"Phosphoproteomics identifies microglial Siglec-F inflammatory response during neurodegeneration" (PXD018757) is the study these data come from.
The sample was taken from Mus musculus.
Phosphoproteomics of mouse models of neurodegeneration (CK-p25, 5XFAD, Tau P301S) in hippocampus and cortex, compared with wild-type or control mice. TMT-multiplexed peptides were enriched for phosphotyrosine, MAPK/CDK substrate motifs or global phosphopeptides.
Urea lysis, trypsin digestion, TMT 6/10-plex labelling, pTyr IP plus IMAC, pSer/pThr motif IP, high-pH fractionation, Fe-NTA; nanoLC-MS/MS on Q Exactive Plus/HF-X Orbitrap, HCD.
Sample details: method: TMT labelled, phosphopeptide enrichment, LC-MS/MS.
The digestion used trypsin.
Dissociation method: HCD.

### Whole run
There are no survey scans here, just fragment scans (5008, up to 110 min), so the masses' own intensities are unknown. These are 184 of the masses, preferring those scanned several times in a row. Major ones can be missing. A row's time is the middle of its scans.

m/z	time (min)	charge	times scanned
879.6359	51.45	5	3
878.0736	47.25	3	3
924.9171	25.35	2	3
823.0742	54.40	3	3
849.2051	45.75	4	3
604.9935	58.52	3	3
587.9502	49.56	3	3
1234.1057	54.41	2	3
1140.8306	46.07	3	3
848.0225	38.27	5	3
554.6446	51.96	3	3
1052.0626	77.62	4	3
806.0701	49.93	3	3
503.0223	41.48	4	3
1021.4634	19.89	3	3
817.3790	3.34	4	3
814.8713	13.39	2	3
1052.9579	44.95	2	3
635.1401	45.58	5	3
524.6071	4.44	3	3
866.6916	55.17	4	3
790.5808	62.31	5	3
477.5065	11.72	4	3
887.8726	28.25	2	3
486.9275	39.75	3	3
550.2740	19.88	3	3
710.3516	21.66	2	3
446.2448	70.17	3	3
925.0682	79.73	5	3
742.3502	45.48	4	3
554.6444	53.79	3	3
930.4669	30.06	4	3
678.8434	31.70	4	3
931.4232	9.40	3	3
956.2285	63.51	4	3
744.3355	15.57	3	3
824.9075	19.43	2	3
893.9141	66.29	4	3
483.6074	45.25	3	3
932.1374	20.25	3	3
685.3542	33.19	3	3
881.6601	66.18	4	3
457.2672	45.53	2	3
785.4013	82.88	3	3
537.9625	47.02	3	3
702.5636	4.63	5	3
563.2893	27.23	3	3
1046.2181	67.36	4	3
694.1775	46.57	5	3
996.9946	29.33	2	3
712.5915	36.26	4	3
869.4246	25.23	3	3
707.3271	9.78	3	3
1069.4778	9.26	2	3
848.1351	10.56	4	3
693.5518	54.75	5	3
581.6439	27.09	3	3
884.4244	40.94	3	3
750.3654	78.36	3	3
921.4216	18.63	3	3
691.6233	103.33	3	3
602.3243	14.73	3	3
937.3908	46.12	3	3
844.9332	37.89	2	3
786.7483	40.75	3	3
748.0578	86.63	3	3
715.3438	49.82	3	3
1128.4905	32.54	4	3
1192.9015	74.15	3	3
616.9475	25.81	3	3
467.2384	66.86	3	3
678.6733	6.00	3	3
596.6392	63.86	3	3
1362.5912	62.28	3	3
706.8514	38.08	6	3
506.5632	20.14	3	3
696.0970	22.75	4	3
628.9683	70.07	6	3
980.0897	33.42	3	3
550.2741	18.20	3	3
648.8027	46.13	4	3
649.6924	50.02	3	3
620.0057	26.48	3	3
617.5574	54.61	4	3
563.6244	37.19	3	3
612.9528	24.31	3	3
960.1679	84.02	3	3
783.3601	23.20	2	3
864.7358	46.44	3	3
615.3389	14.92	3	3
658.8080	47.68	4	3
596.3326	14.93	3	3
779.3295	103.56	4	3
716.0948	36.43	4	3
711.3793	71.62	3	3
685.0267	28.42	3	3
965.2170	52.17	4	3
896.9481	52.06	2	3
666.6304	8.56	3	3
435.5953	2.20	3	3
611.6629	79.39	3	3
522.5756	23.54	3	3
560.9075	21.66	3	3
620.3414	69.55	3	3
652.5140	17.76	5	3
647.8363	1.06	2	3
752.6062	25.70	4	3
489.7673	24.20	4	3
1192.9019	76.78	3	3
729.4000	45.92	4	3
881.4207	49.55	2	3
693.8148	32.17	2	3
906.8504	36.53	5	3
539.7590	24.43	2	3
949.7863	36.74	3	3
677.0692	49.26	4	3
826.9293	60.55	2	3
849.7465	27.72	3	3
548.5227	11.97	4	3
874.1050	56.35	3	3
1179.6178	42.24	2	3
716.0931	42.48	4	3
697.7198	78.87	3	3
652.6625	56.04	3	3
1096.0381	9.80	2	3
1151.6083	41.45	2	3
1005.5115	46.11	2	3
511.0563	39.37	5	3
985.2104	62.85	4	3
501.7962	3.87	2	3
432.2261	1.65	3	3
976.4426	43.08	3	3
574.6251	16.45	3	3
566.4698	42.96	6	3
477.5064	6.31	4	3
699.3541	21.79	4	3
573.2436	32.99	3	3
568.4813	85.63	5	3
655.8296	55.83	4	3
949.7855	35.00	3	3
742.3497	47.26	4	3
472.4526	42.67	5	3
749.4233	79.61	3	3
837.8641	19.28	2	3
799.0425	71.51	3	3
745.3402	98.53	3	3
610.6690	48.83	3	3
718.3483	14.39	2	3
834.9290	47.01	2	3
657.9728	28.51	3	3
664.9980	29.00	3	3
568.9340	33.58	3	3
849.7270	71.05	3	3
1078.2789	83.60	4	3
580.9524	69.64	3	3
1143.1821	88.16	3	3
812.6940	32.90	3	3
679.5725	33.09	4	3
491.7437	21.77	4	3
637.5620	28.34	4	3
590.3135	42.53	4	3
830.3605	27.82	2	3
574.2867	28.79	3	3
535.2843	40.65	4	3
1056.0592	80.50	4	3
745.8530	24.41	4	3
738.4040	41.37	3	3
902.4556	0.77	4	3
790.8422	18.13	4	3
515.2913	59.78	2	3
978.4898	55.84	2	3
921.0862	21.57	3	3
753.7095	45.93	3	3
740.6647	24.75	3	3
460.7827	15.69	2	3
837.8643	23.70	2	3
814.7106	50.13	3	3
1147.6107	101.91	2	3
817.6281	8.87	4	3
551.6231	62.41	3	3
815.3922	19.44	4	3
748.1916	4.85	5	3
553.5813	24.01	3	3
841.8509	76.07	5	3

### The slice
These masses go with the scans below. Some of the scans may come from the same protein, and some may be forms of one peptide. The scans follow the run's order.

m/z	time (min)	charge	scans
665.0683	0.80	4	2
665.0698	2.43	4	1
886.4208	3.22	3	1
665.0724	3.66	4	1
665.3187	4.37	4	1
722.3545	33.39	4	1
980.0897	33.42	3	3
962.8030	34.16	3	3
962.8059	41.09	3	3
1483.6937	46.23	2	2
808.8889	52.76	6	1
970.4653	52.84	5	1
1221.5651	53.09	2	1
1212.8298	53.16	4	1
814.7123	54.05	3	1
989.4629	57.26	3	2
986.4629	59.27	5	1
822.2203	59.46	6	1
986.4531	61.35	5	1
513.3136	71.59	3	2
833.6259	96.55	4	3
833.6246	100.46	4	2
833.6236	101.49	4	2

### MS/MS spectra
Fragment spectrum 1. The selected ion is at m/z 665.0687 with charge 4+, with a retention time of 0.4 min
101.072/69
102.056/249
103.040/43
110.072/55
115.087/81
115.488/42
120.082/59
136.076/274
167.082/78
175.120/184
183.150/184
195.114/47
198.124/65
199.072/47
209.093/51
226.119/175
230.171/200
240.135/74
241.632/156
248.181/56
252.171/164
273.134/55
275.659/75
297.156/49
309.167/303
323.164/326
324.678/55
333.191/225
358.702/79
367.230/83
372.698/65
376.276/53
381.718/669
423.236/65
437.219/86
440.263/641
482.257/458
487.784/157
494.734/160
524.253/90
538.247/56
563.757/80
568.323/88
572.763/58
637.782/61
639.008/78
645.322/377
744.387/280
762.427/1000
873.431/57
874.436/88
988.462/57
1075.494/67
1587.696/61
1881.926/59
Ranked matches:
- (+229.16)-HDYVEDSSEGGLS(+79.97)PLPPQPPAR (0.55)
- (+229.16)-HDYVEDSS(+79.97)EGGLSPLPPQPPAR (0.45)
The fragments leave the site open.
Protein: Protein bassoon (Bsn, O88737)
Fragment matches, assuming the first:
m/z 762.427: y7
m/z 381.718: y7²⁺
m/z 440.263: y4
m/z 482.257: b2
m/z 645.322: b3
m/z 323.164: b3²⁺
m/z 744.387: b4
m/z 136.076: imm. Y
m/z 102.056: imm. E
m/z 333.191: y6²⁺
m/z 230.171: intact tag
m/z 175.120: y1
m/z 226.119: int PQ
m/z 494.734: b6²⁺
m/z 241.632: b2²⁺
m/z 568.323: y5
m/z 437.219: b5²⁺
m/z 367.230: b1
m/z 101.072: imm. Q
m/z 1075.494: b7
m/z 423.236: y4-NH3
m/z 372.698: b4²⁺
m/z 198.124: int PQ-CO
m/z 572.763: b8-H2O²⁺
m/z 988.462: b6
m/z 873.431: b5
m/z 538.247: b7²⁺
m/z 110.072: imm. H
m/z 324.678: y6-NH3²⁺
m/z 195.114: int PP

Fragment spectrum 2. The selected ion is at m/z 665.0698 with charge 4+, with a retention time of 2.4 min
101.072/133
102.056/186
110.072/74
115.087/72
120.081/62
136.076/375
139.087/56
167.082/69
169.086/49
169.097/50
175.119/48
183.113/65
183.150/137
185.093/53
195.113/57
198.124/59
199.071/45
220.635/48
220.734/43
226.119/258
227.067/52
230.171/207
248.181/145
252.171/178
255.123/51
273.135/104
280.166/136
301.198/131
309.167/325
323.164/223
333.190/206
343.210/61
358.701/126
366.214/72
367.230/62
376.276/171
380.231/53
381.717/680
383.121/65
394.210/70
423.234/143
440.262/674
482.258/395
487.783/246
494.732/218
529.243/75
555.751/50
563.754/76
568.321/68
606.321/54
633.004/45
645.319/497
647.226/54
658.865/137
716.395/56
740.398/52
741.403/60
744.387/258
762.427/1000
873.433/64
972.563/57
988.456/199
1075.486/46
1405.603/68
Ranked matches:
- (+229.16)-HDYVEDSSEGGLS(+79.97)PLPPQPPAR (0.90)
- (+229.16)-HDYVEDS(+79.97)SEGGLSPLPPQPPAR (0.05)
The fragments leave the site open.
Protein: Protein bassoon (Bsn, O88737)
Fragment matches, assuming the first:
m/z 762.427: y7
m/z 381.717: y7²⁺
m/z 440.262: y4
m/z 645.319: b3
m/z 482.258: b2
m/z 136.076: imm. Y
m/z 226.119: int PQ
m/z 744.387: b4
m/z 323.164: b3²⁺
m/z 494.732: b6²⁺
m/z 230.171: intact tag
m/z 333.190: y6²⁺
m/z 988.456: b6
m/z 102.056: imm. E
m/z 423.234: y4-NH3
m/z 101.072: imm. Q
m/z 529.243: b7-H2O²⁺
m/z 110.072: imm. H
m/z 394.210: int QPPA
m/z 568.321: y5
m/z 1405.603: b11
m/z 873.433: b5
m/z 367.230: b1
m/z 343.210: y3
m/z 198.124: int PQ-CO
m/z 195.113: int PP
m/z 972.563: y9
m/z 716.395: a4
m/z 169.097: int PA
m/z 220.635: y4²⁺
m/z 175.119: y1
m/z 1075.486: b7

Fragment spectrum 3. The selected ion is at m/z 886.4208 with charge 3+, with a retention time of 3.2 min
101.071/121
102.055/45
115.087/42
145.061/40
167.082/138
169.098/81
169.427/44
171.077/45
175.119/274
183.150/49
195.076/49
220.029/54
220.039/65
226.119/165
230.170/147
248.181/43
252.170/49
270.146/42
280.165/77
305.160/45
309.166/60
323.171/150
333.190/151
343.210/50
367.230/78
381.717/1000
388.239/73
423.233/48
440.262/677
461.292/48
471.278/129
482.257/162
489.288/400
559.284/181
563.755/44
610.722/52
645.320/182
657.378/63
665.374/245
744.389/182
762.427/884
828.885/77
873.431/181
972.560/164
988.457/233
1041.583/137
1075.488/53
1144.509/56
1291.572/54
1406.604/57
Same neutral mass as scan 2, in a different charge state. The peaks in common include scan 2's b7, y1, y3, y4, y6²⁺, y7, y7²⁺ and y9.
Ranked matches:
- (+229.16)-HDYVEDSSEGGLS(+79.97)PLPPQPPAR (0.99)
Protein: Protein bassoon (Bsn, O88737)
Fragment matches:
m/z 381.717: y7²⁺
m/z 762.427: y7
m/z 440.262: y4
m/z 175.119: y1
m/z 665.374: y6
m/z 988.457: b6
m/z 744.389: b4
m/z 645.320: b3
m/z 873.431: b5
m/z 226.119: int PQ
m/z 972.560: y9
m/z 482.257: b2
m/z 333.190: y6²⁺
m/z 323.171: int PPQ
m/z 230.170: intact tag
m/z 1041.583: y10-H3PO4
m/z 101.071: imm. Q
m/z 169.098: int PA
m/z 367.230: b1
m/z 1144.509: b8-H2O
m/z 1291.572: b9
m/z 1075.488: b7
m/z 343.210: y3
m/z 423.233: y4-NH3
m/z 102.055: imm. E

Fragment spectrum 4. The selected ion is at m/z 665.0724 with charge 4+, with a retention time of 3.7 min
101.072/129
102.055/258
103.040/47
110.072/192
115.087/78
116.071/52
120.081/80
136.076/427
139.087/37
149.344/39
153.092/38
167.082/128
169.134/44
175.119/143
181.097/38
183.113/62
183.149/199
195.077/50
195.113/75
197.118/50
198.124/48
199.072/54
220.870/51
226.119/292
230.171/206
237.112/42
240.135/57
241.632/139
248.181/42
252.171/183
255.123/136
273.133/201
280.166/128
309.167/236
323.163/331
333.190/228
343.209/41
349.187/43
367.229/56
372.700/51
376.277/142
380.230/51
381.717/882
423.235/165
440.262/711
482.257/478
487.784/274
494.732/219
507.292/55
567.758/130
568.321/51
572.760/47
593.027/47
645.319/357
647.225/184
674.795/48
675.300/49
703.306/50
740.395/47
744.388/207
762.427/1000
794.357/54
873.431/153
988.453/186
The same precursor as scan 2. Recurring here: scan 2's b6²⁺, y1, y3, y4, y5, y6²⁺, y7 and y7²⁺.
Ranked matches:
- (+229.16)-HDYVEDSSEGGLS(+79.97)PLPPQPPAR (0.95)
Protein: Protein bassoon (Bsn, O88737)
Fragment matches:
m/z 762.427: y7
m/z 381.717: y7²⁺
m/z 440.262: y4
m/z 482.257: b2
m/z 136.076: imm. Y
m/z 645.319: b3
m/z 323.163: b3²⁺
m/z 226.119: int PQ
m/z 102.055: imm. E
m/z 333.190: y6²⁺
m/z 494.732: b6²⁺
m/z 744.388: b4
m/z 230.171: intact tag
m/z 110.072: imm. H
m/z 988.453: b6
m/z 423.235: y4-NH3
m/z 873.431: b5
m/z 175.119: y1
m/z 241.632: b2²⁺
m/z 101.072: imm. Q
m/z 195.113: int PP
m/z 367.229: b1
m/z 794.357: b13-H3PO4²⁺
m/z 372.700: b4²⁺
m/z 568.321: y5
m/z 703.306: b11²⁺
m/z 675.300: b10²⁺ 13C
m/z 674.795: b10²⁺
m/z 198.124: int PQ-CO
m/z 572.760: b8-H2O²⁺
m/z 343.209: y3

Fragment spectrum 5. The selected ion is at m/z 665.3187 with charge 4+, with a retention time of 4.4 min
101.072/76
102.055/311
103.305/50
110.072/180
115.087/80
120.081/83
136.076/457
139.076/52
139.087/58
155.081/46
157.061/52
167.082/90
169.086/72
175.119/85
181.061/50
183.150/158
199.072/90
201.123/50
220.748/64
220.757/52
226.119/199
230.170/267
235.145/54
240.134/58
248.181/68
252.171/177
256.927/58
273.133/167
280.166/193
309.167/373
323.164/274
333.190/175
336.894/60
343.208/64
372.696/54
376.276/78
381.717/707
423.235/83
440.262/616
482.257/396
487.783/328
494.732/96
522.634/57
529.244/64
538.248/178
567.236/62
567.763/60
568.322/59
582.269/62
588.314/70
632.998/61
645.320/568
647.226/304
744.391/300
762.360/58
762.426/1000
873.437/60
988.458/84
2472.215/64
Ranked matches:
- (+229.16)-HDYVEDSSEGGLS(+79.97)PLPPQPPAR selected as M+1 (0.75)
- (+229.16)-HDYVEDSS(+79.97)EGGLSPLPPQPPAR selected as M+1 (0.10)
- (+229.16)-HDYVEDS(+79.97)SEGGLSPLPPQPPAR selected as M+1 (0.10)
The fragments leave the site open.
Protein: Protein bassoon (Bsn, O88737)
Fragment matches, assuming the first:
m/z 762.426: y7
m/z 381.717: y7²⁺
m/z 440.262: y4
m/z 645.320: b3
m/z 136.076: imm. Y
m/z 482.257: b2
m/z 102.055: imm. E
m/z 744.391: b4
m/z 323.164: b3²⁺
m/z 230.170: intact tag
m/z 226.119: int PQ
m/z 110.072: imm. H
m/z 538.248: b7²⁺
m/z 333.190: y6²⁺
m/z 494.732: b6²⁺
m/z 175.119: y1
m/z 988.458: b6
m/z 423.235: y4-NH3
m/z 101.072: imm. Q
m/z 588.314: int PPQPPA
m/z 343.208: y3
m/z 529.244: b7-H2O²⁺
m/z 873.437: b5
m/z 568.322: y5
m/z 372.696: b4²⁺

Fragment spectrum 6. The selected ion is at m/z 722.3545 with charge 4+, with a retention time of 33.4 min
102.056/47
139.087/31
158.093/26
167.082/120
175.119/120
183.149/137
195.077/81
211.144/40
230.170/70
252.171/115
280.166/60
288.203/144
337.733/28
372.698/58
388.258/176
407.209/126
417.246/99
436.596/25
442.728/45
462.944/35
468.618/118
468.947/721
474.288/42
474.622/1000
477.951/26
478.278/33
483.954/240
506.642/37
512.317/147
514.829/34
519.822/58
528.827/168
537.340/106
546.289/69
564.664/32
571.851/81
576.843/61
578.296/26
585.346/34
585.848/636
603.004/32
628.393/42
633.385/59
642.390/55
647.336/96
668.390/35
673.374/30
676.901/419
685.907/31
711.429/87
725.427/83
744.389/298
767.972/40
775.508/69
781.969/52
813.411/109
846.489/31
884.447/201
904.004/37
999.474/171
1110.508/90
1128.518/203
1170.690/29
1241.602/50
Ranked matches:
- (+229.16)-SK(+229.16)TPPSNLS(+79.97)PIEDAS(+79.97)PTEELR (0.95)
Protein: Protein bassoon (Bsn, O88737)
Fragment matches:
m/z 585.848: b7²⁺
m/z 676.901: b9-H3PO4²⁺
m/z 744.389: y6
m/z 1128.518: y10-H3PO4
m/z 884.447: y8-H3PO4
m/z 388.258: b3²⁺
m/z 999.474: y9-H3PO4
m/z 528.827: b6²⁺
m/z 288.203: y2
m/z 183.149: int PI-CO
m/z 407.209: y7-H3PO4²⁺
m/z 175.119: y1
m/z 813.411: y7-H3PO4
m/z 417.246: y3
m/z 647.336: y5
m/z 725.427: b10-H3PO4²⁺
m/z 230.170: intact tag
m/z 775.508: b3
m/z 546.289: y4
m/z 576.843: b7-H2O²⁺
m/z 633.385: b8-H2O²⁺
m/z 372.698: y6²⁺
m/z 519.822: b6-H2O²⁺
m/z 642.390: b8²⁺
m/z 781.969: b11-H3PO4²⁺
m/z 1241.602: y11-H3PO4
m/z 102.056: imm. E
m/z 442.728: y8-H3PO4²⁺
m/z 211.144: int PI
m/z 904.004: b13-H3PO4²⁺
m/z 846.489: b12-H3PO4²⁺
m/z 1170.690: b7
m/z 337.733: b2²⁺
m/z 158.093: y1-NH3

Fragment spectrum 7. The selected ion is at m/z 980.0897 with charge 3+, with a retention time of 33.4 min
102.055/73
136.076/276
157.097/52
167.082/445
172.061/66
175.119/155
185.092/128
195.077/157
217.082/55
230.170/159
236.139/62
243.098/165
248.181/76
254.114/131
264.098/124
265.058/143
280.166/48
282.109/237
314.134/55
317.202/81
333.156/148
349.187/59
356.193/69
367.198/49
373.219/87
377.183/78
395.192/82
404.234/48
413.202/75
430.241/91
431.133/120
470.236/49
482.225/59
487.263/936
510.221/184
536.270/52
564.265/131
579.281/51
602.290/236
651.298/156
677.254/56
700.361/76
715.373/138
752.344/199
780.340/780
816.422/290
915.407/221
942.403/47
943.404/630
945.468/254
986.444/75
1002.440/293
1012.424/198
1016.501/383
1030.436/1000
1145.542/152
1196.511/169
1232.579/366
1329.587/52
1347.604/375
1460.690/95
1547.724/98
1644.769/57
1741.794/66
Ranked matches:
- (+229.16)-SSC(+57.02)SEYSPS(+79.97)PSLDSEAETLDGGPTR (0.98)
Protein: Protein bassoon (Bsn, O88737)
Fragment matches:
m/z 1030.436: b7
m/z 487.263: y5
m/z 780.340: b5
m/z 943.404: b6
m/z 167.082: int SP-H2O
m/z 1016.501: y10
m/z 1347.604: y13
m/z 1232.579: y12
m/z 1002.440: a7
m/z 816.422: y8
m/z 136.076: imm. Y
m/z 945.468: y9
m/z 602.290: y6
m/z 915.407: a6
m/z 752.344: a5
m/z 1012.424: b7-H2O
m/z 1196.511: b9-H3PO4
m/z 230.170: intact tag
m/z 651.298: b4
m/z 175.119: y1
m/z 1145.542: y11
m/z 265.058: int PS(+79.97)
m/z 715.373: y7
m/z 564.265: b3
m/z 185.092: int SP
m/z 1547.724: y15
m/z 1460.690: y14
m/z 430.241: y4
m/z 373.219: y3
m/z 317.202: b1
m/z 413.202: int PSLD
m/z 102.055: imm. E
m/z 356.193: y3-NH3
m/z 349.187: y7-H2O²⁺
m/z 1644.769: y16
m/z 677.254: int PS(+79.97)PSLD
m/z 217.082: int SE
m/z 157.097: int SP-CO
m/z 536.270: a3
m/z 1329.587: y13-H2O
m/z 470.236: y5-NH3
m/z 404.234: b2

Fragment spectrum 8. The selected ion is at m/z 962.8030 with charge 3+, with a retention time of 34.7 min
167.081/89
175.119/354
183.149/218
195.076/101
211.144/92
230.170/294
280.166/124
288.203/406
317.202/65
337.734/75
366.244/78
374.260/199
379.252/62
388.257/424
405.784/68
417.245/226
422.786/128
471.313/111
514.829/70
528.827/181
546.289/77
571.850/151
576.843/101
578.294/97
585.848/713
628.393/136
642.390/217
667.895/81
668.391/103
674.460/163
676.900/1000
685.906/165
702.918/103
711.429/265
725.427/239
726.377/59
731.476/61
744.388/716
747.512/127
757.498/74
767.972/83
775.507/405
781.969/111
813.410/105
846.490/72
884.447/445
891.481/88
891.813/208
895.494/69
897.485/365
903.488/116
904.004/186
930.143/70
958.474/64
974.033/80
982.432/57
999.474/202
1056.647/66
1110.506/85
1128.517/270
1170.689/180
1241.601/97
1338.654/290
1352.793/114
Same neutral mass as scan 6, at another charge. Shared peaks include that scan's b7, b7²⁺, b8²⁺, y1, y2, y3, y4 and y6.
Ranked matches:
- (+229.16)-SK(+229.16)TPPSNLS(+79.97)PIEDAS(+79.97)PTEELR (0.99)
Protein: Protein bassoon (Bsn, O88737)
Fragment matches:
m/z 676.900: b9-H3PO4²⁺
m/z 744.388: y6
m/z 585.848: b7²⁺
m/z 884.447: y8-H3PO4
m/z 388.257: b3²⁺
m/z 288.203: y2
m/z 775.507: b3
m/z 175.119: y1
m/z 230.170: intact tag
m/z 1338.654: y12-H3PO4
m/z 1128.517: y10-H3PO4
m/z 725.427: b10-H3PO4²⁺
m/z 417.245: y3
m/z 183.149: int PI-CO
m/z 642.390: b8²⁺
m/z 999.474: y9-H3PO4
m/z 904.004: b13-H3PO4²⁺
m/z 528.827: b6²⁺
m/z 1170.689: b7
m/z 674.460: b2
m/z 747.512: a3
m/z 1352.793: b9-H3PO4
m/z 781.969: b11-H3PO4²⁺
m/z 813.410: y7-H3PO4
m/z 576.843: b7-H2O²⁺
m/z 1241.601: y11-H3PO4
m/z 211.144: int PI
m/z 546.289: y4
m/z 337.734: b2²⁺
m/z 757.498: b3-H2O
m/z 846.490: b12-H3PO4²⁺
m/z 930.143: p-H3PO4³⁺
m/z 1056.647: b6
m/z 317.202: b1
m/z 379.252: b3-H2O²⁺
m/z 726.377: y6-H2O
m/z 982.432: y8

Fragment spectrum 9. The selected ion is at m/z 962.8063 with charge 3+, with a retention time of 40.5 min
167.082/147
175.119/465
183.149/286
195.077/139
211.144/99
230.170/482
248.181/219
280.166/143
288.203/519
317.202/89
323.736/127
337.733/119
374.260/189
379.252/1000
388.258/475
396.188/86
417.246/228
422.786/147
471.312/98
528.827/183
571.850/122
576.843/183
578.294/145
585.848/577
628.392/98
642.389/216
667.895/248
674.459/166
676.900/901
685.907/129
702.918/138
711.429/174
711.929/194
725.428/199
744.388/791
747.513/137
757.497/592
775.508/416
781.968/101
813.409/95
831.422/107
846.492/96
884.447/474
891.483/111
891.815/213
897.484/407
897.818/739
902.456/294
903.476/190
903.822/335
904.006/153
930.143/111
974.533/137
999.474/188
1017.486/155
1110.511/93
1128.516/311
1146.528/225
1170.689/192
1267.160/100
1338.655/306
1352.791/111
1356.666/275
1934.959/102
Same neutral mass as scan 6, in a different charge state, but 7 min later. The peaks in common include scan 6's b6²⁺, b7, b7²⁺, b8²⁺, y1, y2, y3 and y6.
Ranked matches:
- (+229.16)-SK(+229.16)TPPSNLS(+79.97)PIEDAS(+79.97)PTEELR (0.99)
Protein: Protein bassoon (Bsn, O88737)
Fragment matches:
m/z 379.252: b3-H2O²⁺
m/z 676.900: b9-H3PO4²⁺
m/z 744.388: y6
m/z 757.497: b3-H2O
m/z 585.848: b7²⁺
m/z 288.203: y2
m/z 230.170: intact tag
m/z 388.258: b3²⁺
m/z 884.447: y8-H3PO4
m/z 175.119: y1
m/z 775.508: b3
m/z 1128.516: y10-H3PO4
m/z 1338.655: y12-H3PO4
m/z 183.149: int PI-CO
m/z 417.246: y3
m/z 642.389: b8²⁺
m/z 725.428: b10-H3PO4²⁺
m/z 1170.689: b7
m/z 999.474: y9-H3PO4
m/z 528.827: b6²⁺
m/z 576.843: b7-H2O²⁺
m/z 674.459: b2
m/z 904.006: b13-H3PO4²⁺
m/z 747.513: a3
m/z 337.733: b2²⁺
m/z 1352.791: b9-H3PO4
m/z 930.143: p-H3PO4³⁺
m/z 781.968: b11-H3PO4²⁺
m/z 211.144: int PI
m/z 846.492: b12-H3PO4²⁺
m/z 813.409: y7-H3PO4
m/z 317.202: b1
m/z 396.188: int PPSN

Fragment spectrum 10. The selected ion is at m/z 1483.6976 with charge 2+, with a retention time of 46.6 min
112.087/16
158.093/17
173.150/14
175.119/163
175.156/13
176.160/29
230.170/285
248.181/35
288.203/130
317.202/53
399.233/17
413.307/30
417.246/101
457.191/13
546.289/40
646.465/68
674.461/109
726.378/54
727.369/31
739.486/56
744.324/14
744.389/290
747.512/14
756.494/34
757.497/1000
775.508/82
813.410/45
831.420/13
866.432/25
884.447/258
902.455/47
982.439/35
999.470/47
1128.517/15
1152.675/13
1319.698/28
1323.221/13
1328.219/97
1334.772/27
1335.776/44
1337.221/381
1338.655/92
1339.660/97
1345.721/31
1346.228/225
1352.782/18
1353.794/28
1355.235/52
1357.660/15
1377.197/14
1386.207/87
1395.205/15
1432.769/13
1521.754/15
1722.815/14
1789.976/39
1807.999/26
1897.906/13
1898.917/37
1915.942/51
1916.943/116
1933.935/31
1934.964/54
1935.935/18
Against scan 9, this peptide measures about 79.98 Da heavier. Shared peaks include that scan's b1, b2, b3, y1, y2, y3 and y6.
Ranked matches:
- (+229.16)-SK(+229.16)TPPS(+79.97)NLS(+79.97)PIEDAS(+79.97)PTEELR (0.90)
- (+229.16)-SK(+229.16)T(+79.97)PPSNLS(+79.97)PIEDAS(+79.97)PTEELR (0.05)
The fragments leave the site open.
Protein: Protein bassoon (Bsn, O88737)
Fragment matches, assuming the first:
m/z 757.497: b3-H2O
m/z 744.389: y6
m/z 230.170: intact tag
m/z 884.447: y8-H3PO4
m/z 175.119: y1
m/z 288.203: y2
m/z 674.461: b2
m/z 417.246: y3
m/z 1339.660: y12-H3PO4 13C
m/z 1338.655: y12-H3PO4
m/z 775.508: b3
m/z 646.465: a2
m/z 726.378: y6-H2O
m/z 317.202: b1
m/z 999.470: y9-H3PO4
m/z 813.410: y7-H3PO4
m/z 546.289: y4
m/z 1345.721: b8-H2O
m/z 727.369: y6-NH3
m/z 399.233: y3-H2O
m/z 158.093: y1-NH3
m/z 112.087: imm. R-NH3
m/z 1128.517: y10-H3PO4
m/z 747.512: a3
m/z 1152.675: b7-H3PO4
m/z 457.191: int PTEE
m/z 1432.769: b9-H3PO4

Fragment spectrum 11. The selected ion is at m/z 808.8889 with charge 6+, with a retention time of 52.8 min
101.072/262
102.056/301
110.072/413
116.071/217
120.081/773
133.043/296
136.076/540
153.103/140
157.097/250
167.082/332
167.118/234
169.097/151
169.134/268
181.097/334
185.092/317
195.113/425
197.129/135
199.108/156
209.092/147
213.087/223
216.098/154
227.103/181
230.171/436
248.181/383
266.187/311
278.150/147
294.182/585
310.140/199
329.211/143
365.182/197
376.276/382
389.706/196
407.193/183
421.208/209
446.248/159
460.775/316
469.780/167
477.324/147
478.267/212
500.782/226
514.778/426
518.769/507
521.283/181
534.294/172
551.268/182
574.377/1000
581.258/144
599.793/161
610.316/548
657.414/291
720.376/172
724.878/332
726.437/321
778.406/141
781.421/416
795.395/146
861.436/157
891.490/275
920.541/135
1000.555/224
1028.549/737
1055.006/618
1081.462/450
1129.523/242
Ranked matches:
- (+229.16)-EGGHPALHPPPELC(+57.02)SQGDPPVPS(+79.97)PPPDLESYFTPPST(+79.97)PTK(+229.16) (0.45)
- (+229.16)-EGGHPALHPPPELC(+57.02)SQGDPPVPSPPPDLESYFT(+79.97)PPST(+79.97)PTK(+229.16) (0.25)
- (+229.16)-EGGHPALHPPPELC(+57.02)SQGDPPVPSPPPDLES(+79.97)YFTPPST(+79.97)PTK(+229.16) (0.10)
- (+229.16)-EGGHPALHPPPELC(+57.02)SQGDPPVPSPPPDLESY(+79.97)FTPPST(+79.97)PTK(+229.16) (0.10)
The fragments leave the site open.
Protein: NAC-alpha domain-containing protein 1 (Nacad, Q5SWP3)
Fragment matches, assuming the first:
m/z 574.377: y3
m/z 120.081: imm. F
m/z 1028.549: b8
m/z 1055.006: b18²⁺
m/z 294.182: int PPV
m/z 610.316: b4
m/z 136.076: imm. Y
m/z 518.769: y7²⁺
m/z 230.171: intact tag
m/z 514.778: b8²⁺
m/z 195.113: int PP
m/z 781.421: b13²⁺
m/z 110.072: imm. H
m/z 376.276: y1
m/z 181.097: int TP-H2O
m/z 724.878: b12²⁺
m/z 167.082: int PS-H2O
m/z 185.092: int PS
m/z 102.056: imm. E
m/z 133.043: imm. C(cam)
m/z 657.414: y4-H3PO4
m/z 891.490: b7
m/z 169.134: int PV-CO
m/z 101.072: imm. Q
m/z 157.097: int PS-CO
m/z 167.118: int PP-CO
m/z 1000.555: a8
m/z 213.087: int DP
m/z 421.208: int PPPE
m/z 310.140: int DPP
m/z 389.706: b6²⁺
m/z 407.193: int PPPD
m/z 521.283: b13³⁺
m/z 227.103: int PE
m/z 534.294: int PPPEL
m/z 469.780: y7-H3PO4²⁺
m/z 446.248: b7²⁺
m/z 861.436: b14²⁺
m/z 199.108: int TP
m/z 216.098: int SQ
m/z 169.097: int PA
m/z 477.324: y2
m/z 209.092: int PE-H2O
m/z 329.211: y4-H3PO4²⁺
m/z 778.406: b6
m/z 197.129: int PV

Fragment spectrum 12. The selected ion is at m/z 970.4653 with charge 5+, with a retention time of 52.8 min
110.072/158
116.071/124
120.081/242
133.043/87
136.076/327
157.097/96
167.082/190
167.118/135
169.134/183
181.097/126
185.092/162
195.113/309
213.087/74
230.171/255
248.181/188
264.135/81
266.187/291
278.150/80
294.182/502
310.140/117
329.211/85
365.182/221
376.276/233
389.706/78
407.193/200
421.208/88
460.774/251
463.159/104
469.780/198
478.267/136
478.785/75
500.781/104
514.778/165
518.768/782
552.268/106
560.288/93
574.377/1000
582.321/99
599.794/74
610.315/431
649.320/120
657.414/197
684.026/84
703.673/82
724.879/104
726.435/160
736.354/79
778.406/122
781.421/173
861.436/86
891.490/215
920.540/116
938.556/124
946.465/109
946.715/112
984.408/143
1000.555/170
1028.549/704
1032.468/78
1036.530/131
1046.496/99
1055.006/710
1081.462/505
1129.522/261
Ranked matches:
- (+229.16)-EGGHPALHPPPELC(+57.02)SQGDPPVPS(+79.97)PPPDLESYFTPPST(+79.97)PTK(+229.16) (0.35)
- (+229.16)-EGGHPALHPPPELC(+57.02)SQGDPPVPSPPPDLESYFT(+79.97)PPST(+79.97)PTK(+229.16) (0.35)
- (+229.16)-EGGHPALHPPPELC(+57.02)SQGDPPVPSPPPDLES(+79.97)YFTPPST(+79.97)PTK(+229.16) (0.10)
- (+229.16)-EGGHPALHPPPELC(+57.02)SQGDPPVPSPPPDLESY(+79.97)FTPPST(+79.97)PTK(+229.16) (0.05)
The fragments leave the site open.
Protein: NAC-alpha domain-containing protein 1 (Nacad, Q5SWP3)
Fragment matches, assuming the first:
m/z 574.377: y3
m/z 518.768: y7²⁺
m/z 1055.006: b18²⁺
m/z 1028.549: b8
m/z 294.182: int PPV
m/z 610.315: b4
m/z 136.076: imm. Y
m/z 195.113: int PP
m/z 230.171: intact tag
m/z 120.081: imm. F
m/z 376.276: y1
m/z 891.490: b7
m/z 407.193: int PPPD
m/z 469.780: y7-H3PO4²⁺
m/z 657.414: y4-H3PO4
m/z 167.082: int PS-H2O
m/z 781.421: b13²⁺
m/z 1000.555: a8
m/z 514.778: b8²⁺
m/z 185.092: int PS
m/z 110.072: imm. H
m/z 167.118: int PP-CO
m/z 1036.530: y7
m/z 938.556: y7-H3PO4
m/z 778.406: b6
m/z 649.320: int PPPDLE
m/z 310.140: int DPP
m/z 552.268: int PPDLE
m/z 724.879: b12²⁺
m/z 463.159: int PPST(+79.97)
m/z 582.321: a4
m/z 1046.496: b18-NH3²⁺
m/z 157.097: int PS-CO
m/z 560.288: y8-H2O²⁺
m/z 421.208: int PPPE
m/z 133.043: imm. C(cam)
m/z 861.436: b14²⁺
m/z 329.211: y4-H3PO4²⁺
m/z 703.673: b18³⁺
m/z 389.706: b6²⁺
m/z 213.087: int DP

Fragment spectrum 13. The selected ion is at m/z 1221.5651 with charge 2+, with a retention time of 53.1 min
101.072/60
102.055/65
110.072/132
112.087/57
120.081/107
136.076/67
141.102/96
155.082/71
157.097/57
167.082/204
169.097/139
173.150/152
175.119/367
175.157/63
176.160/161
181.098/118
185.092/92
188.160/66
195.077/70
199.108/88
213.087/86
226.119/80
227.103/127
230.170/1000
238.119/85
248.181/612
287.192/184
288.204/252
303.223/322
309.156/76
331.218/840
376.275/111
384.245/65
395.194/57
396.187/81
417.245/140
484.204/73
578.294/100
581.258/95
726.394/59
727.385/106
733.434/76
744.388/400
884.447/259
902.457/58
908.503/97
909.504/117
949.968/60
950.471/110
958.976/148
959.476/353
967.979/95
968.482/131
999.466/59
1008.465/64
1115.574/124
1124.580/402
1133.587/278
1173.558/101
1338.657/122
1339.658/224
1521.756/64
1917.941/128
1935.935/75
Relative to scan 8, this peptide measures about 444.27 Da lighter. Shared peaks include that scan's y1, y2, y3 and y6.
Ranked matches:
- (+229.16)-TPPSNLS(+79.97)PIEDAS(+79.97)PTEELR (0.95)
Protein: Protein bassoon (Bsn, O88737) (or a close relative)
Fragment matches:
m/z 230.170: intact tag
m/z 331.218: b1
m/z 744.388: y6
m/z 175.119: y1
m/z 303.223: a1
m/z 884.447: y8-H3PO4
m/z 288.204: y2
m/z 417.245: y3
m/z 1338.657: y12-H3PO4
m/z 908.503: b7-H3PO4
m/z 396.187: int PPSN
m/z 102.055: imm. E
m/z 726.394: b5
m/z 999.466: y9-H3PO4
m/z 112.087: imm. R-NH3

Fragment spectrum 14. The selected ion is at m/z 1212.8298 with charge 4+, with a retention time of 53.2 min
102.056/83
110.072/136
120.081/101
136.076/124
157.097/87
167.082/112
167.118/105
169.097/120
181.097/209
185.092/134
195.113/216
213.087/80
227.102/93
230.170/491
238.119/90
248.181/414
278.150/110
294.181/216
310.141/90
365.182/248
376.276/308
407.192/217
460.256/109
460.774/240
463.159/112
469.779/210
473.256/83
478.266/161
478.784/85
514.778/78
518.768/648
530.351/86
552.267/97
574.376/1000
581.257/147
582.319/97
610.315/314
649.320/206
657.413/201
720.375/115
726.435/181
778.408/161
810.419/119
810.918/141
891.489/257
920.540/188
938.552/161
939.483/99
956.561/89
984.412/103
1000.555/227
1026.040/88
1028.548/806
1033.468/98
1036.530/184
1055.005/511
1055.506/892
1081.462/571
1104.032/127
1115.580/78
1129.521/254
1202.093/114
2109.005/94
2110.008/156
Ranked matches:
- (+229.16)-EGGHPALHPPPELC(+57.02)SQGDPPVPS(+79.97)PPPDLESYFTPPST(+79.97)PTK(+229.16) (0.55)
- (+229.16)-EGGHPALHPPPELC(+57.02)SQGDPPVPSPPPDLES(+79.97)YFTPPST(+79.97)PTK(+229.16) (0.15)
- (+229.16)-EGGHPALHPPPELC(+57.02)SQGDPPVPSPPPDLESYFT(+79.97)PPST(+79.97)PTK(+229.16) (0.10)
- (+229.16)-EGGHPALHPPPELC(+57.02)SQGDPPVPSPPPDLESY(+79.97)FTPPST(+79.97)PTK(+229.16) (0.10)
The fragments leave the site open.
Protein: NAC-alpha domain-containing protein 1 (Nacad, Q5SWP3)
Fragment matches, assuming the first:
m/z 574.376: y3
m/z 1055.506: b18²⁺ 13C
m/z 1028.548: b8
m/z 518.768: y7²⁺
m/z 1055.005: b18²⁺
m/z 230.170: intact tag
m/z 610.315: b4
m/z 376.276: y1
m/z 891.489: b7
m/z 1000.555: a8
m/z 407.192: int PPPD
m/z 294.181: int PPV
m/z 195.113: int PP
m/z 469.779: y7-H3PO4²⁺
m/z 649.320: int PPPDLE
m/z 657.413: y4-H3PO4
m/z 1036.530: y7
m/z 938.552: y7-H3PO4
m/z 778.408: b6
m/z 2110.008: b18 13C
m/z 110.072: imm. H
m/z 185.092: int PS
m/z 136.076: imm. Y
m/z 169.097: int PA
m/z 463.159: int PPST(+79.97)
m/z 167.082: int PS-H2O
m/z 167.118: int PP-CO
m/z 120.081: imm. F
m/z 939.483: y6
m/z 582.319: a4
m/z 552.267: int PPDLE
m/z 2109.005: b18
m/z 227.102: int PE
m/z 310.141: int DPP
m/z 157.097: int PS-CO
m/z 473.256: b3
m/z 102.056: imm. E
m/z 213.087: int DP
m/z 514.778: b8²⁺

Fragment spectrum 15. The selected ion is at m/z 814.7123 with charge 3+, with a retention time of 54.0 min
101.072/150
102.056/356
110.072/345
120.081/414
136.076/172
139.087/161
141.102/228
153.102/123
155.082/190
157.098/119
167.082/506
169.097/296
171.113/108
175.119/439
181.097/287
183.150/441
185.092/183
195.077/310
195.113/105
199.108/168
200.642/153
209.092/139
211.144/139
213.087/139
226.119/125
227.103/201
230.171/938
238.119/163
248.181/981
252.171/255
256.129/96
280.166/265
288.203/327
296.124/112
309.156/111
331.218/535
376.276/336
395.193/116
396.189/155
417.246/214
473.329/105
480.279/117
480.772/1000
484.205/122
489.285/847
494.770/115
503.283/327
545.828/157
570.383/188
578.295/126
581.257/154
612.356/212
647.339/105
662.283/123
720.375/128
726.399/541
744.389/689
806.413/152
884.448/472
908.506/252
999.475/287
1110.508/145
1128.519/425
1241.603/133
Same neutral mass as scan 13, in a different charge state. Recurring here: scan 13's b1, b5, y1, y2, y3 and y6.
Ranked matches:
- (+229.16)-TPPSNLS(+79.97)PIEDAS(+79.97)PTEELR (0.99)
Protein: Protein bassoon (Bsn, O88737) (or a close relative)
Fragment matches:
m/z 230.171: intact tag
m/z 744.389: y6
m/z 726.399: b5
m/z 331.218: b1
m/z 884.448: y8-H3PO4
m/z 175.119: y1
m/z 1128.519: y10-H3PO4
m/z 102.056: imm. E
m/z 288.203: y2
m/z 999.475: y9-H3PO4
m/z 908.506: b7-H3PO4
m/z 417.246: y3
m/z 612.356: b4
m/z 396.189: int PPSN
m/z 1241.603: y11-H3PO4
m/z 647.339: y5

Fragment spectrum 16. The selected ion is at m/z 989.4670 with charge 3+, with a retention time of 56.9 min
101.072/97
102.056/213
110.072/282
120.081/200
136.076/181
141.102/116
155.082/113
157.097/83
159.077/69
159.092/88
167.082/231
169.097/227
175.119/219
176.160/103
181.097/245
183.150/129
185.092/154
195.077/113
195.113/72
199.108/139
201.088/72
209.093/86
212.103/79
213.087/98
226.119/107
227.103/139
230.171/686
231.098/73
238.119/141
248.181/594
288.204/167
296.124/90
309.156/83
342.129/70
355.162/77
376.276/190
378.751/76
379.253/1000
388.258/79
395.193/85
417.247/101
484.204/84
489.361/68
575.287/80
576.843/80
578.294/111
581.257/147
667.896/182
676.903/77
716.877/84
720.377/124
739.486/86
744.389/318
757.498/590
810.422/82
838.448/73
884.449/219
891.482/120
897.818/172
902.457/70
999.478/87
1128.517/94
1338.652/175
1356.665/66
Same neutral mass as scan 10, at another charge, but 10 min later. A modification may sit on another residue here, which would move the fragments between the two sites. Shared peaks include scan 10's y1, y2, y3 and y6.
Ranked matches:
- (+229.16)-SK(+229.16)T(+79.97)PPSNLS(+79.97)PIEDAS(+79.97)PTEELR (0.80)
- (+229.16)-S(+79.97)K(+229.16)TPPSNLS(+79.97)PIEDAS(+79.97)PTEELR (0.10)
The fragments leave the site open.
Protein: Protein bassoon (Bsn, O88737)
Fragment matches, assuming the first:
m/z 379.253: b3-H3PO4²⁺
m/z 230.171: intact tag
m/z 757.498: b3-H3PO4
m/z 744.389: y6
m/z 175.119: y1
m/z 884.449: y8-H3PO4
m/z 102.056: imm. E
m/z 1338.652: y12-H3PO4
m/z 288.204: y2
m/z 417.247: y3
m/z 1128.517: y10-H3PO4
m/z 999.478: y9-H3PO4
m/z 716.877: b9-H3PO4²⁺
m/z 576.843: b7-H3PO4²⁺
m/z 838.448: b3-NH3

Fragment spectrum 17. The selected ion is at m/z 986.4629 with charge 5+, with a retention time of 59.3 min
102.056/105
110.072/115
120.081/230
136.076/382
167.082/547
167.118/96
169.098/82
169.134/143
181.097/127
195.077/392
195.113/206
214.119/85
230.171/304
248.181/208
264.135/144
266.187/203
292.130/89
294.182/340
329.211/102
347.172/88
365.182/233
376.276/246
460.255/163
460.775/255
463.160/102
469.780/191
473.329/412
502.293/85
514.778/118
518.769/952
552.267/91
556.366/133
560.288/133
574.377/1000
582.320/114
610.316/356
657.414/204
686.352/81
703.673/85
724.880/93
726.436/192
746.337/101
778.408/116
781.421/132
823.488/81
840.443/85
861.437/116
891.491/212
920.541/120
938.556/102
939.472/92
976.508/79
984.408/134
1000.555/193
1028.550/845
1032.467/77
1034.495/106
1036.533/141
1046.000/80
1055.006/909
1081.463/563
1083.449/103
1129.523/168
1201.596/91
Ranked matches:
- (+229.16)-EGGHPALHPPPELC(+57.02)SQGDPPVPS(+79.97)PPPDLESYFT(+79.97)PPST(+79.97)PTK(+229.16) (0.55)
- (+229.16)-EGGHPALHPPPELC(+57.02)SQGDPPVPS(+79.97)PPPDLES(+79.97)YFTPPST(+79.97)PTK(+229.16) (0.15)
- (+229.16)-EGGHPALHPPPELC(+57.02)SQGDPPVPSPPPDLES(+79.97)YFT(+79.97)PPST(+79.97)PTK(+229.16) (0.10)
- (+229.16)-EGGHPALHPPPELC(+57.02)SQGDPPVPS(+79.97)PPPDLESY(+79.97)FTPPST(+79.97)PTK(+229.16) (0.05)
The fragments leave the site open.
Protein: NAC-alpha domain-containing protein 1 (Nacad, Q5SWP3)
Fragment matches, assuming the first:
m/z 574.377: y3
m/z 518.769: y7²⁺
m/z 1055.006: b18²⁺
m/z 1028.550: b8
m/z 136.076: imm. Y
m/z 610.316: b4
m/z 294.182: int PPV
m/z 230.171: intact tag
m/z 376.276: y1
m/z 120.081: imm. F
m/z 891.491: b7
m/z 195.113: int PP
m/z 657.414: y4-H3PO4
m/z 1000.555: a8
m/z 469.780: y7-H3PO4²⁺
m/z 1036.533: y7
m/z 556.366: y3-H2O
m/z 560.288: y8-H3PO4²⁺
m/z 781.421: b13²⁺
m/z 514.778: b8²⁺
m/z 778.408: b6
m/z 861.437: b14²⁺
m/z 110.072: imm. H
m/z 582.320: a4
m/z 1034.495: y16-H3PO4²⁺
m/z 102.056: imm. E
m/z 463.160: int T(+79.97)PPS
m/z 938.556: y7-H3PO4
m/z 329.211: y4-H3PO4²⁺
m/z 167.118: int PP-CO
m/z 724.880: b12²⁺
m/z 939.472: y6
m/z 1201.596: b21²⁺
m/z 552.267: int PPDLE
m/z 703.673: b18³⁺
m/z 169.098: int PA
m/z 1046.000: b18-H2O²⁺

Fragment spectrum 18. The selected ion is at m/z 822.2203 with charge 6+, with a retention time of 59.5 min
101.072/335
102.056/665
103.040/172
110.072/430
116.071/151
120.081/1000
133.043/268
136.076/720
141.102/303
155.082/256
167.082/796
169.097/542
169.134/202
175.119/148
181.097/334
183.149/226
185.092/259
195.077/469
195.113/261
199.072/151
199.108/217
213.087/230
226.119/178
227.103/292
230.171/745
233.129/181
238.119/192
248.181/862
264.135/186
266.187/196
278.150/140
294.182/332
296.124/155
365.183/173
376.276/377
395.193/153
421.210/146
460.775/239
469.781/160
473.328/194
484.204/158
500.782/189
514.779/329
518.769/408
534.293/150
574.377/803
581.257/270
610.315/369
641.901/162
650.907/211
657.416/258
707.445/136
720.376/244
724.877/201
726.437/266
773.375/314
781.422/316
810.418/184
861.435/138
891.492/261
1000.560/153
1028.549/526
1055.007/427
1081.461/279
Ranked matches:
- (+229.16)-EGGHPALHPPPELC(+57.02)SQGDPPVPS(+79.97)PPPDLESYFT(+79.97)PPST(+79.97)PTK(+229.16) (0.40)
- (+229.16)-EGGHPALHPPPELC(+57.02)SQGDPPVPS(+79.97)PPPDLES(+79.97)YFTPPST(+79.97)PTK(+229.16) (0.20)
- (+229.16)-EGGHPALHPPPELC(+57.02)SQGDPPVPSPPPDLES(+79.97)YFT(+79.97)PPST(+79.97)PTK(+229.16) (0.10)
- (+229.16)-EGGHPALHPPPELC(+57.02)SQGDPPVPS(+79.97)PPPDLESY(+79.97)FTPPST(+79.97)PTK(+229.16) (0.05)
The fragments leave the site open.
Protein: NAC-alpha domain-containing protein 1 (Nacad, Q5SWP3), if the peptide is right
Fragment matches, assuming the first:
m/z 120.081: imm. F
m/z 574.377: y3
m/z 230.171: intact tag
m/z 136.076: imm. Y
m/z 102.056: imm. E
m/z 1028.549: b8
m/z 110.072: imm. H
m/z 1055.007: b18²⁺
m/z 518.769: y7²⁺
m/z 376.276: y1
m/z 610.315: b4
m/z 101.072: imm. Q
m/z 294.182: int PPV
m/z 514.779: b8²⁺
m/z 781.422: b13²⁺
m/z 133.043: imm. C(cam)
m/z 891.492: b7
m/z 657.416: y4-H3PO4
m/z 724.877: b12²⁺
m/z 469.781: y7-H3PO4²⁺
m/z 1000.560: a8
m/z 534.293: int PPPEL
m/z 421.210: int PPPE
m/z 861.435: b14²⁺

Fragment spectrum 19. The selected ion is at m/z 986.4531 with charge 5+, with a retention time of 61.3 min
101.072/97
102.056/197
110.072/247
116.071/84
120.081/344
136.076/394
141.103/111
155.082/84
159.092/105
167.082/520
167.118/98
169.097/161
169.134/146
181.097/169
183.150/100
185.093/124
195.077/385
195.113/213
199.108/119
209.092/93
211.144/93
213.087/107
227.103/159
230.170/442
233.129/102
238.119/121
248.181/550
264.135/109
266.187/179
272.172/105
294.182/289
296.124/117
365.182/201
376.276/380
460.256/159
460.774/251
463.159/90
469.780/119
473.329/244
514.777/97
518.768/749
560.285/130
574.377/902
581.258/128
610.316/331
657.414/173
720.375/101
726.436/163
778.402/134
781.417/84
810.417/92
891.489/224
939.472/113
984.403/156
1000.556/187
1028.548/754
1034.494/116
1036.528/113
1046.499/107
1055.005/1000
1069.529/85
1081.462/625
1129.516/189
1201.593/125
Ranked matches:
- (+229.16)-EGGHPALHPPPELC(+57.02)SQGDPPVPS(+79.97)PPPDLESYFT(+79.97)PPST(+79.97)PTK(+229.16) (0.60)
- (+229.16)-EGGHPALHPPPELC(+57.02)SQGDPPVPS(+79.97)PPPDLES(+79.97)YFTPPST(+79.97)PTK(+229.16) (0.10)
- (+229.16)-EGGHPALHPPPELC(+57.02)SQGDPPVPSPPPDLES(+79.97)YFT(+79.97)PPST(+79.97)PTK(+229.16) (0.10)
The fragments leave the site open.
Protein: NAC-alpha domain-containing protein 1 (Nacad, Q5SWP3), if the peptide is right
Fragment matches, assuming the first:
m/z 1055.005: b18²⁺
m/z 574.377: y3
m/z 1028.548: b8
m/z 518.768: y7²⁺
m/z 167.082: int PS-H2O
m/z 230.170: intact tag
m/z 136.076: imm. Y
m/z 376.276: y1
m/z 120.081: imm. F
m/z 610.316: b4
m/z 294.182: int PPV
m/z 110.072: imm. H
m/z 891.489: b7
m/z 195.113: int PP
m/z 102.056: imm. E
m/z 1000.556: a8
m/z 657.414: y4-H3PO4
m/z 181.097: int PT-H2O
m/z 169.097: int PA
m/z 227.103: int PE
m/z 778.402: b6
m/z 560.285: y8-H3PO4²⁺
m/z 1201.593: b21²⁺
m/z 185.093: int PS
m/z 469.780: y7-H3PO4²⁺
m/z 199.108: int PT
m/z 1034.494: y16-H3PO4²⁺
m/z 939.472: y6
m/z 1036.528: y7
m/z 141.103: int PA-CO
m/z 1046.499: b18-NH3²⁺
m/z 213.087: int DP
m/z 167.118: int PP-CO
m/z 514.777: b8²⁺
m/z 101.072: imm. Q
m/z 209.092: int PE-H2O
m/z 463.159: int T(+79.97)PPS
m/z 781.417: b13²⁺

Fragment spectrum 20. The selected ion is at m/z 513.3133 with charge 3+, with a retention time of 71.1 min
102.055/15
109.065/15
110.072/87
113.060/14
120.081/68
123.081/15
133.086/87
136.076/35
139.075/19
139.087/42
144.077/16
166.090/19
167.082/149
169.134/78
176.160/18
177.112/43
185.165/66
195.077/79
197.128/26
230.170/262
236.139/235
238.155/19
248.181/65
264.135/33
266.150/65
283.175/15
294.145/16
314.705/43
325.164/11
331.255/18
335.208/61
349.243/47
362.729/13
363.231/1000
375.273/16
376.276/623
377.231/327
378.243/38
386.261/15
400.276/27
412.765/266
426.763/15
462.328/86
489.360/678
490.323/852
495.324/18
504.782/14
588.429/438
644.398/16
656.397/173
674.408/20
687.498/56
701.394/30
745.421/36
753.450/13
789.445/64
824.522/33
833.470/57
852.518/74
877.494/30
Ranked matches:
- (+229.16)-FLPS(+79.97)PVVIK(+229.16) (0.99)
Protein: Cullin-3 (Cul3, Q9JLV5)
Fragment matches:
m/z 490.323: b2
m/z 489.360: y2
m/z 376.276: y1
m/z 588.429: y3
m/z 230.170: intact tag
m/z 656.397: b4-H3PO4
m/z 462.328: a2
m/z 169.134: int PV-CO
m/z 852.518: b6-H3PO4
m/z 120.081: imm. F
m/z 687.498: y4
m/z 349.243: a1
m/z 197.128: int PV
m/z 753.450: b5-H3PO4

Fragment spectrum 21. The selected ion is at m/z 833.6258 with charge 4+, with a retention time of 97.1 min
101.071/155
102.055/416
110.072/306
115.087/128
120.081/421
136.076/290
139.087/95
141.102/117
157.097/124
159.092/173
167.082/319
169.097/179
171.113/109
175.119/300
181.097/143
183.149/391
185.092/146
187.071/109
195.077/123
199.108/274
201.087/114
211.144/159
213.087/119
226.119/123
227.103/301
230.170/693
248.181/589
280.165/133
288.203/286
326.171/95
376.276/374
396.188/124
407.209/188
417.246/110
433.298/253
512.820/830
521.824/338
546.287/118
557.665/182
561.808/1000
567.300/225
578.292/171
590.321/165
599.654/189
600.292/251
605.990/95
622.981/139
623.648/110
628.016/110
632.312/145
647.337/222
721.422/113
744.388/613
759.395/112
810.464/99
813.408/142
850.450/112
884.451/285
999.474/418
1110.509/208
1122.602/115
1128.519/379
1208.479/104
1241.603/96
Against scan 10, the neutral mass is about 365.09 Da heavier. Shared peaks include that scan's y1, y2, y3, y4 and y6.
Ranked matches:
- (+229.16)-ERS(+79.97)K(+229.16)T(+79.97)PPSNLS(+79.97)PIEDAS(+79.97)PTEELR (0.75)
- (+229.16)-ERSK(+229.16)T(+79.97)PPS(+79.97)NLS(+79.97)PIEDAS(+79.97)PTEELR (0.15)
- (+229.16)-ERS(+79.97)K(+229.16)TPPS(+79.97)NLS(+79.97)PIEDAS(+79.97)PTEELR (0.05)
The fragments leave the site open.
Protein: Protein bassoon (Bsn, O88737)
Fragment matches, assuming the first:
m/z 561.808: b5-H3PO4²⁺
m/z 230.170: intact tag
m/z 744.388: y6
m/z 999.474: y9-H3PO4
m/z 102.055: imm. E
m/z 1128.519: y10-H3PO4
m/z 175.119: y1
m/z 288.203: y2
m/z 884.451: y8-H3PO4
m/z 647.337: y5
m/z 407.209: y7-H3PO4²⁺
m/z 813.408: y7-H3PO4
m/z 396.188: int PPSN
m/z 546.287: y4
m/z 1122.602: b5-H3PO4
m/z 759.395: b9-H3PO4²⁺
m/z 417.246: y3
m/z 1208.479: y10-H2O
m/z 1241.603: y11-H3PO4

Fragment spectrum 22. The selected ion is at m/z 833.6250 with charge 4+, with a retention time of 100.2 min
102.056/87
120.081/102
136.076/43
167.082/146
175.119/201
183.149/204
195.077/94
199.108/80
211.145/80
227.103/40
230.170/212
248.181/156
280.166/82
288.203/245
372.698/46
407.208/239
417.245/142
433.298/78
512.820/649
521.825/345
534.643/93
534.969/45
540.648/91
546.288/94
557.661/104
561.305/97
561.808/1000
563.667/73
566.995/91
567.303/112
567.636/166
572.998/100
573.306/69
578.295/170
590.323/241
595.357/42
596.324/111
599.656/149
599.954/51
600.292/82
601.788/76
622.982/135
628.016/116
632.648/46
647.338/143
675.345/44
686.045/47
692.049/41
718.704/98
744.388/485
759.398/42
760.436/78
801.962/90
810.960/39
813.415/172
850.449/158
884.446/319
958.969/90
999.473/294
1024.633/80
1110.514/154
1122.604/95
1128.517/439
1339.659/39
Relative to scan 10, this peptide measures about 365.09 Da heavier. Recurring here: that scan's y1, y2, y3, y4 and y6.
Ranked matches:
- (+229.16)-ERS(+79.97)K(+229.16)T(+79.97)PPSNLS(+79.97)PIEDAS(+79.97)PTEELR (0.70)
- (+229.16)-ERSK(+229.16)T(+79.97)PPS(+79.97)NLS(+79.97)PIEDAS(+79.97)PTEELR (0.15)
- (+229.16)-ERS(+79.97)K(+229.16)TPPS(+79.97)NLS(+79.97)PIEDAS(+79.97)PTEELR (0.05)
The fragments leave the site open.
Protein: Protein bassoon (Bsn, O88737)
Fragment matches, assuming the first:
m/z 561.808: b5-H3PO4²⁺
m/z 744.388: y6
m/z 1128.517: y10-H3PO4
m/z 884.446: y8-H3PO4
m/z 999.473: y9-H3PO4
m/z 288.203: y2
m/z 407.208: y7-H3PO4²⁺
m/z 230.170: intact tag
m/z 183.149: int PI-CO
m/z 175.119: y1
m/z 813.415: y7-H3PO4
m/z 647.338: y5
m/z 417.245: y3
m/z 1122.604: b5-H3PO4
m/z 546.288: y4
m/z 102.056: imm. E
m/z 199.108: int PT
m/z 211.145: int PI
m/z 601.788: b5-H2O²⁺
m/z 372.698: y6²⁺
m/z 759.398: b9-H3PO4²⁺

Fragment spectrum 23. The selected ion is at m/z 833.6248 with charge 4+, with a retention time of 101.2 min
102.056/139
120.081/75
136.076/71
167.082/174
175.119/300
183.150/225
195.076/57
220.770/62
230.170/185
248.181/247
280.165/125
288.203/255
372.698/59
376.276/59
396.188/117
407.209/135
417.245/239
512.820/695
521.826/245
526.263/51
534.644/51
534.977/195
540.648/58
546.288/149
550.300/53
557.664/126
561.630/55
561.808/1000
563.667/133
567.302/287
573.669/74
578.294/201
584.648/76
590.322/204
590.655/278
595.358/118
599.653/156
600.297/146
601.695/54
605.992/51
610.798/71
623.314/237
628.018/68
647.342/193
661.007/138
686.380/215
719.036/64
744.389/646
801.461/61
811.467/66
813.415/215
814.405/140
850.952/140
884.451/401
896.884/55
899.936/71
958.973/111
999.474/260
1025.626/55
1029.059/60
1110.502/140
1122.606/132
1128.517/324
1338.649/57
Against scan 10, this peptide measures about 365.09 Da heavier. Recurring here: scan 10's y1, y2, y3, y4 and y6.
Ranked matches:
- (+229.16)-ERS(+79.97)K(+229.16)T(+79.97)PPSNLS(+79.97)PIEDAS(+79.97)PTEELR (0.80)
- (+229.16)-ERS(+79.97)K(+229.16)T(+79.97)PPS(+79.97)NLSPIEDAS(+79.97)PTEELR (0.15)
The fragments leave the site open.
Protein: Protein bassoon (Bsn, O88737)
Fragment matches, assuming the first:
m/z 561.808: b5-H3PO4²⁺
m/z 744.389: y6
m/z 884.451: y8-H3PO4
m/z 1128.517: y10-H3PO4
m/z 175.119: y1
m/z 999.474: y9-H3PO4
m/z 288.203: y2
m/z 417.245: y3
m/z 813.415: y7-H3PO4
m/z 647.342: y5
m/z 230.170: intact tag
m/z 546.288: y4
m/z 102.056: imm. E
m/z 407.209: y7-H3PO4²⁺
m/z 1122.606: b5-H3PO4
m/z 396.188: int PPSN
m/z 610.798: b5²⁺
m/z 372.698: y6²⁺
m/z 1338.649: y12-H3PO4

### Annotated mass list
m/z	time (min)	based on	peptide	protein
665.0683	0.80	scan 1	(+229.16)-HDYVEDSSEGGLS(+79.97)PLPPQPPAR (site uncertain)	Bsn
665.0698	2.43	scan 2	(+229.16)-HDYVEDSSEGGLS(+79.97)PLPPQPPAR (site uncertain)	Bsn
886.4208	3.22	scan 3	(+229.16)-HDYVEDSSEGGLS(+79.97)PLPPQPPAR	Bsn
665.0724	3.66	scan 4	(+229.16)-HDYVEDSSEGGLS(+79.97)PLPPQPPAR	Bsn
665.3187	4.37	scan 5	(+229.16)-HDYVEDSSEGGLS(+79.97)PLPPQPPAR selected as M+1 (site uncertain)	Bsn
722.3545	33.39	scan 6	(+229.16)-SK(+229.16)TPPSNLS(+79.97)PIEDAS(+79.97)PTEELR	Bsn
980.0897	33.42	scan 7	(+229.16)-SSC(+57.02)SEYSPS(+79.97)PSLDSEAETLDGGPTR	Bsn
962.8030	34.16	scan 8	(+229.16)-SK(+229.16)TPPSNLS(+79.97)PIEDAS(+79.97)PTEELR	Bsn
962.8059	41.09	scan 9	(+229.16)-SK(+229.16)TPPSNLS(+79.97)PIEDAS(+79.97)PTEELR	Bsn
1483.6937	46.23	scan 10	(+229.16)-SK(+229.16)TPPS(+79.97)NLS(+79.97)PIEDAS(+79.97)PTEELR (site uncertain)	Bsn
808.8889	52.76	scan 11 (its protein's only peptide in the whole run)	(+229.16)-EGGHPALHPPPELC(+57.02)SQGDPPVPS(+79.97)PPPDLESYFTPPST(+79.97)PTK(+229.16) (site uncertain)	Nacad (rests on one peptide)
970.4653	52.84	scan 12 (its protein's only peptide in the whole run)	(+229.16)-EGGHPALHPPPELC(+57.02)SQGDPPVPS(+79.97)PPPDLESYFTPPST(+79.97)PTK(+229.16) (site uncertain)	Nacad (rests on one peptide)
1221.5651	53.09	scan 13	(+229.16)-TPPSNLS(+79.97)PIEDAS(+79.97)PTEELR	Bsn (or a close relative)
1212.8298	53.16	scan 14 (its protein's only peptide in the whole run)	(+229.16)-EGGHPALHPPPELC(+57.02)SQGDPPVPS(+79.97)PPPDLESYFTPPST(+79.97)PTK(+229.16) (site uncertain)	Nacad (rests on one peptide)
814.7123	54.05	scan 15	(+229.16)-TPPSNLS(+79.97)PIEDAS(+79.97)PTEELR	Bsn (or a close relative)
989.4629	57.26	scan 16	(+229.16)-SK(+229.16)T(+79.97)PPSNLS(+79.97)PIEDAS(+79.97)PTEELR (site uncertain)	Bsn
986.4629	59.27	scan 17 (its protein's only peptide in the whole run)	(+229.16)-EGGHPALHPPPELC(+57.02)SQGDPPVPS(+79.97)PPPDLESYFT(+79.97)PPST(+79.97)PTK(+229.16) (site uncertain)	Nacad (rests on one peptide)
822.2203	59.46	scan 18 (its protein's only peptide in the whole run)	(+229.16)-EGGHPALHPPPELC(+57.02)SQGDPPVPS(+79.97)PPPDLESYFT(+79.97)PPST(+79.97)PTK(+229.16) (only a guess)	Nacad, if the peptide is right (rests on one peptide)
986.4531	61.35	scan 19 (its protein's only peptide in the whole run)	(+229.16)-EGGHPALHPPPELC(+57.02)SQGDPPVPS(+79.97)PPPDLESYFT(+79.97)PPST(+79.97)PTK(+229.16) (uncertain)	Nacad, if the peptide is right (rests on one peptide)
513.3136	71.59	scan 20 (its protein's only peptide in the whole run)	(+229.16)-FLPS(+79.97)PVVIK(+229.16)	Cul3 (rests on one peptide)
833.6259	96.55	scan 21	(+229.16)-ERS(+79.97)K(+229.16)T(+79.97)PPSNLS(+79.97)PIEDAS(+79.97)PTEELR (site uncertain)	Bsn
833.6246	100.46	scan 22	(+229.16)-ERS(+79.97)K(+229.16)T(+79.97)PPSNLS(+79.97)PIEDAS(+79.97)PTEELR (site uncertain)	Bsn
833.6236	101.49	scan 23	(+229.16)-ERS(+79.97)K(+229.16)T(+79.97)PPSNLS(+79.97)PIEDAS(+79.97)PTEELR (site uncertain)	Bsn

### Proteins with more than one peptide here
- Scans 1, 2, 3, 4, 5, 6, 7, 8, 9, 10, 13, 15, 16, 21, 22 and 23: 5 peptides of Protein bassoon (Bsn, O88737). These scans cover residues 827-848, 1098-1120 and 1131-1155 of its 3942 residues. 1 of the peptides could also come from a close relative.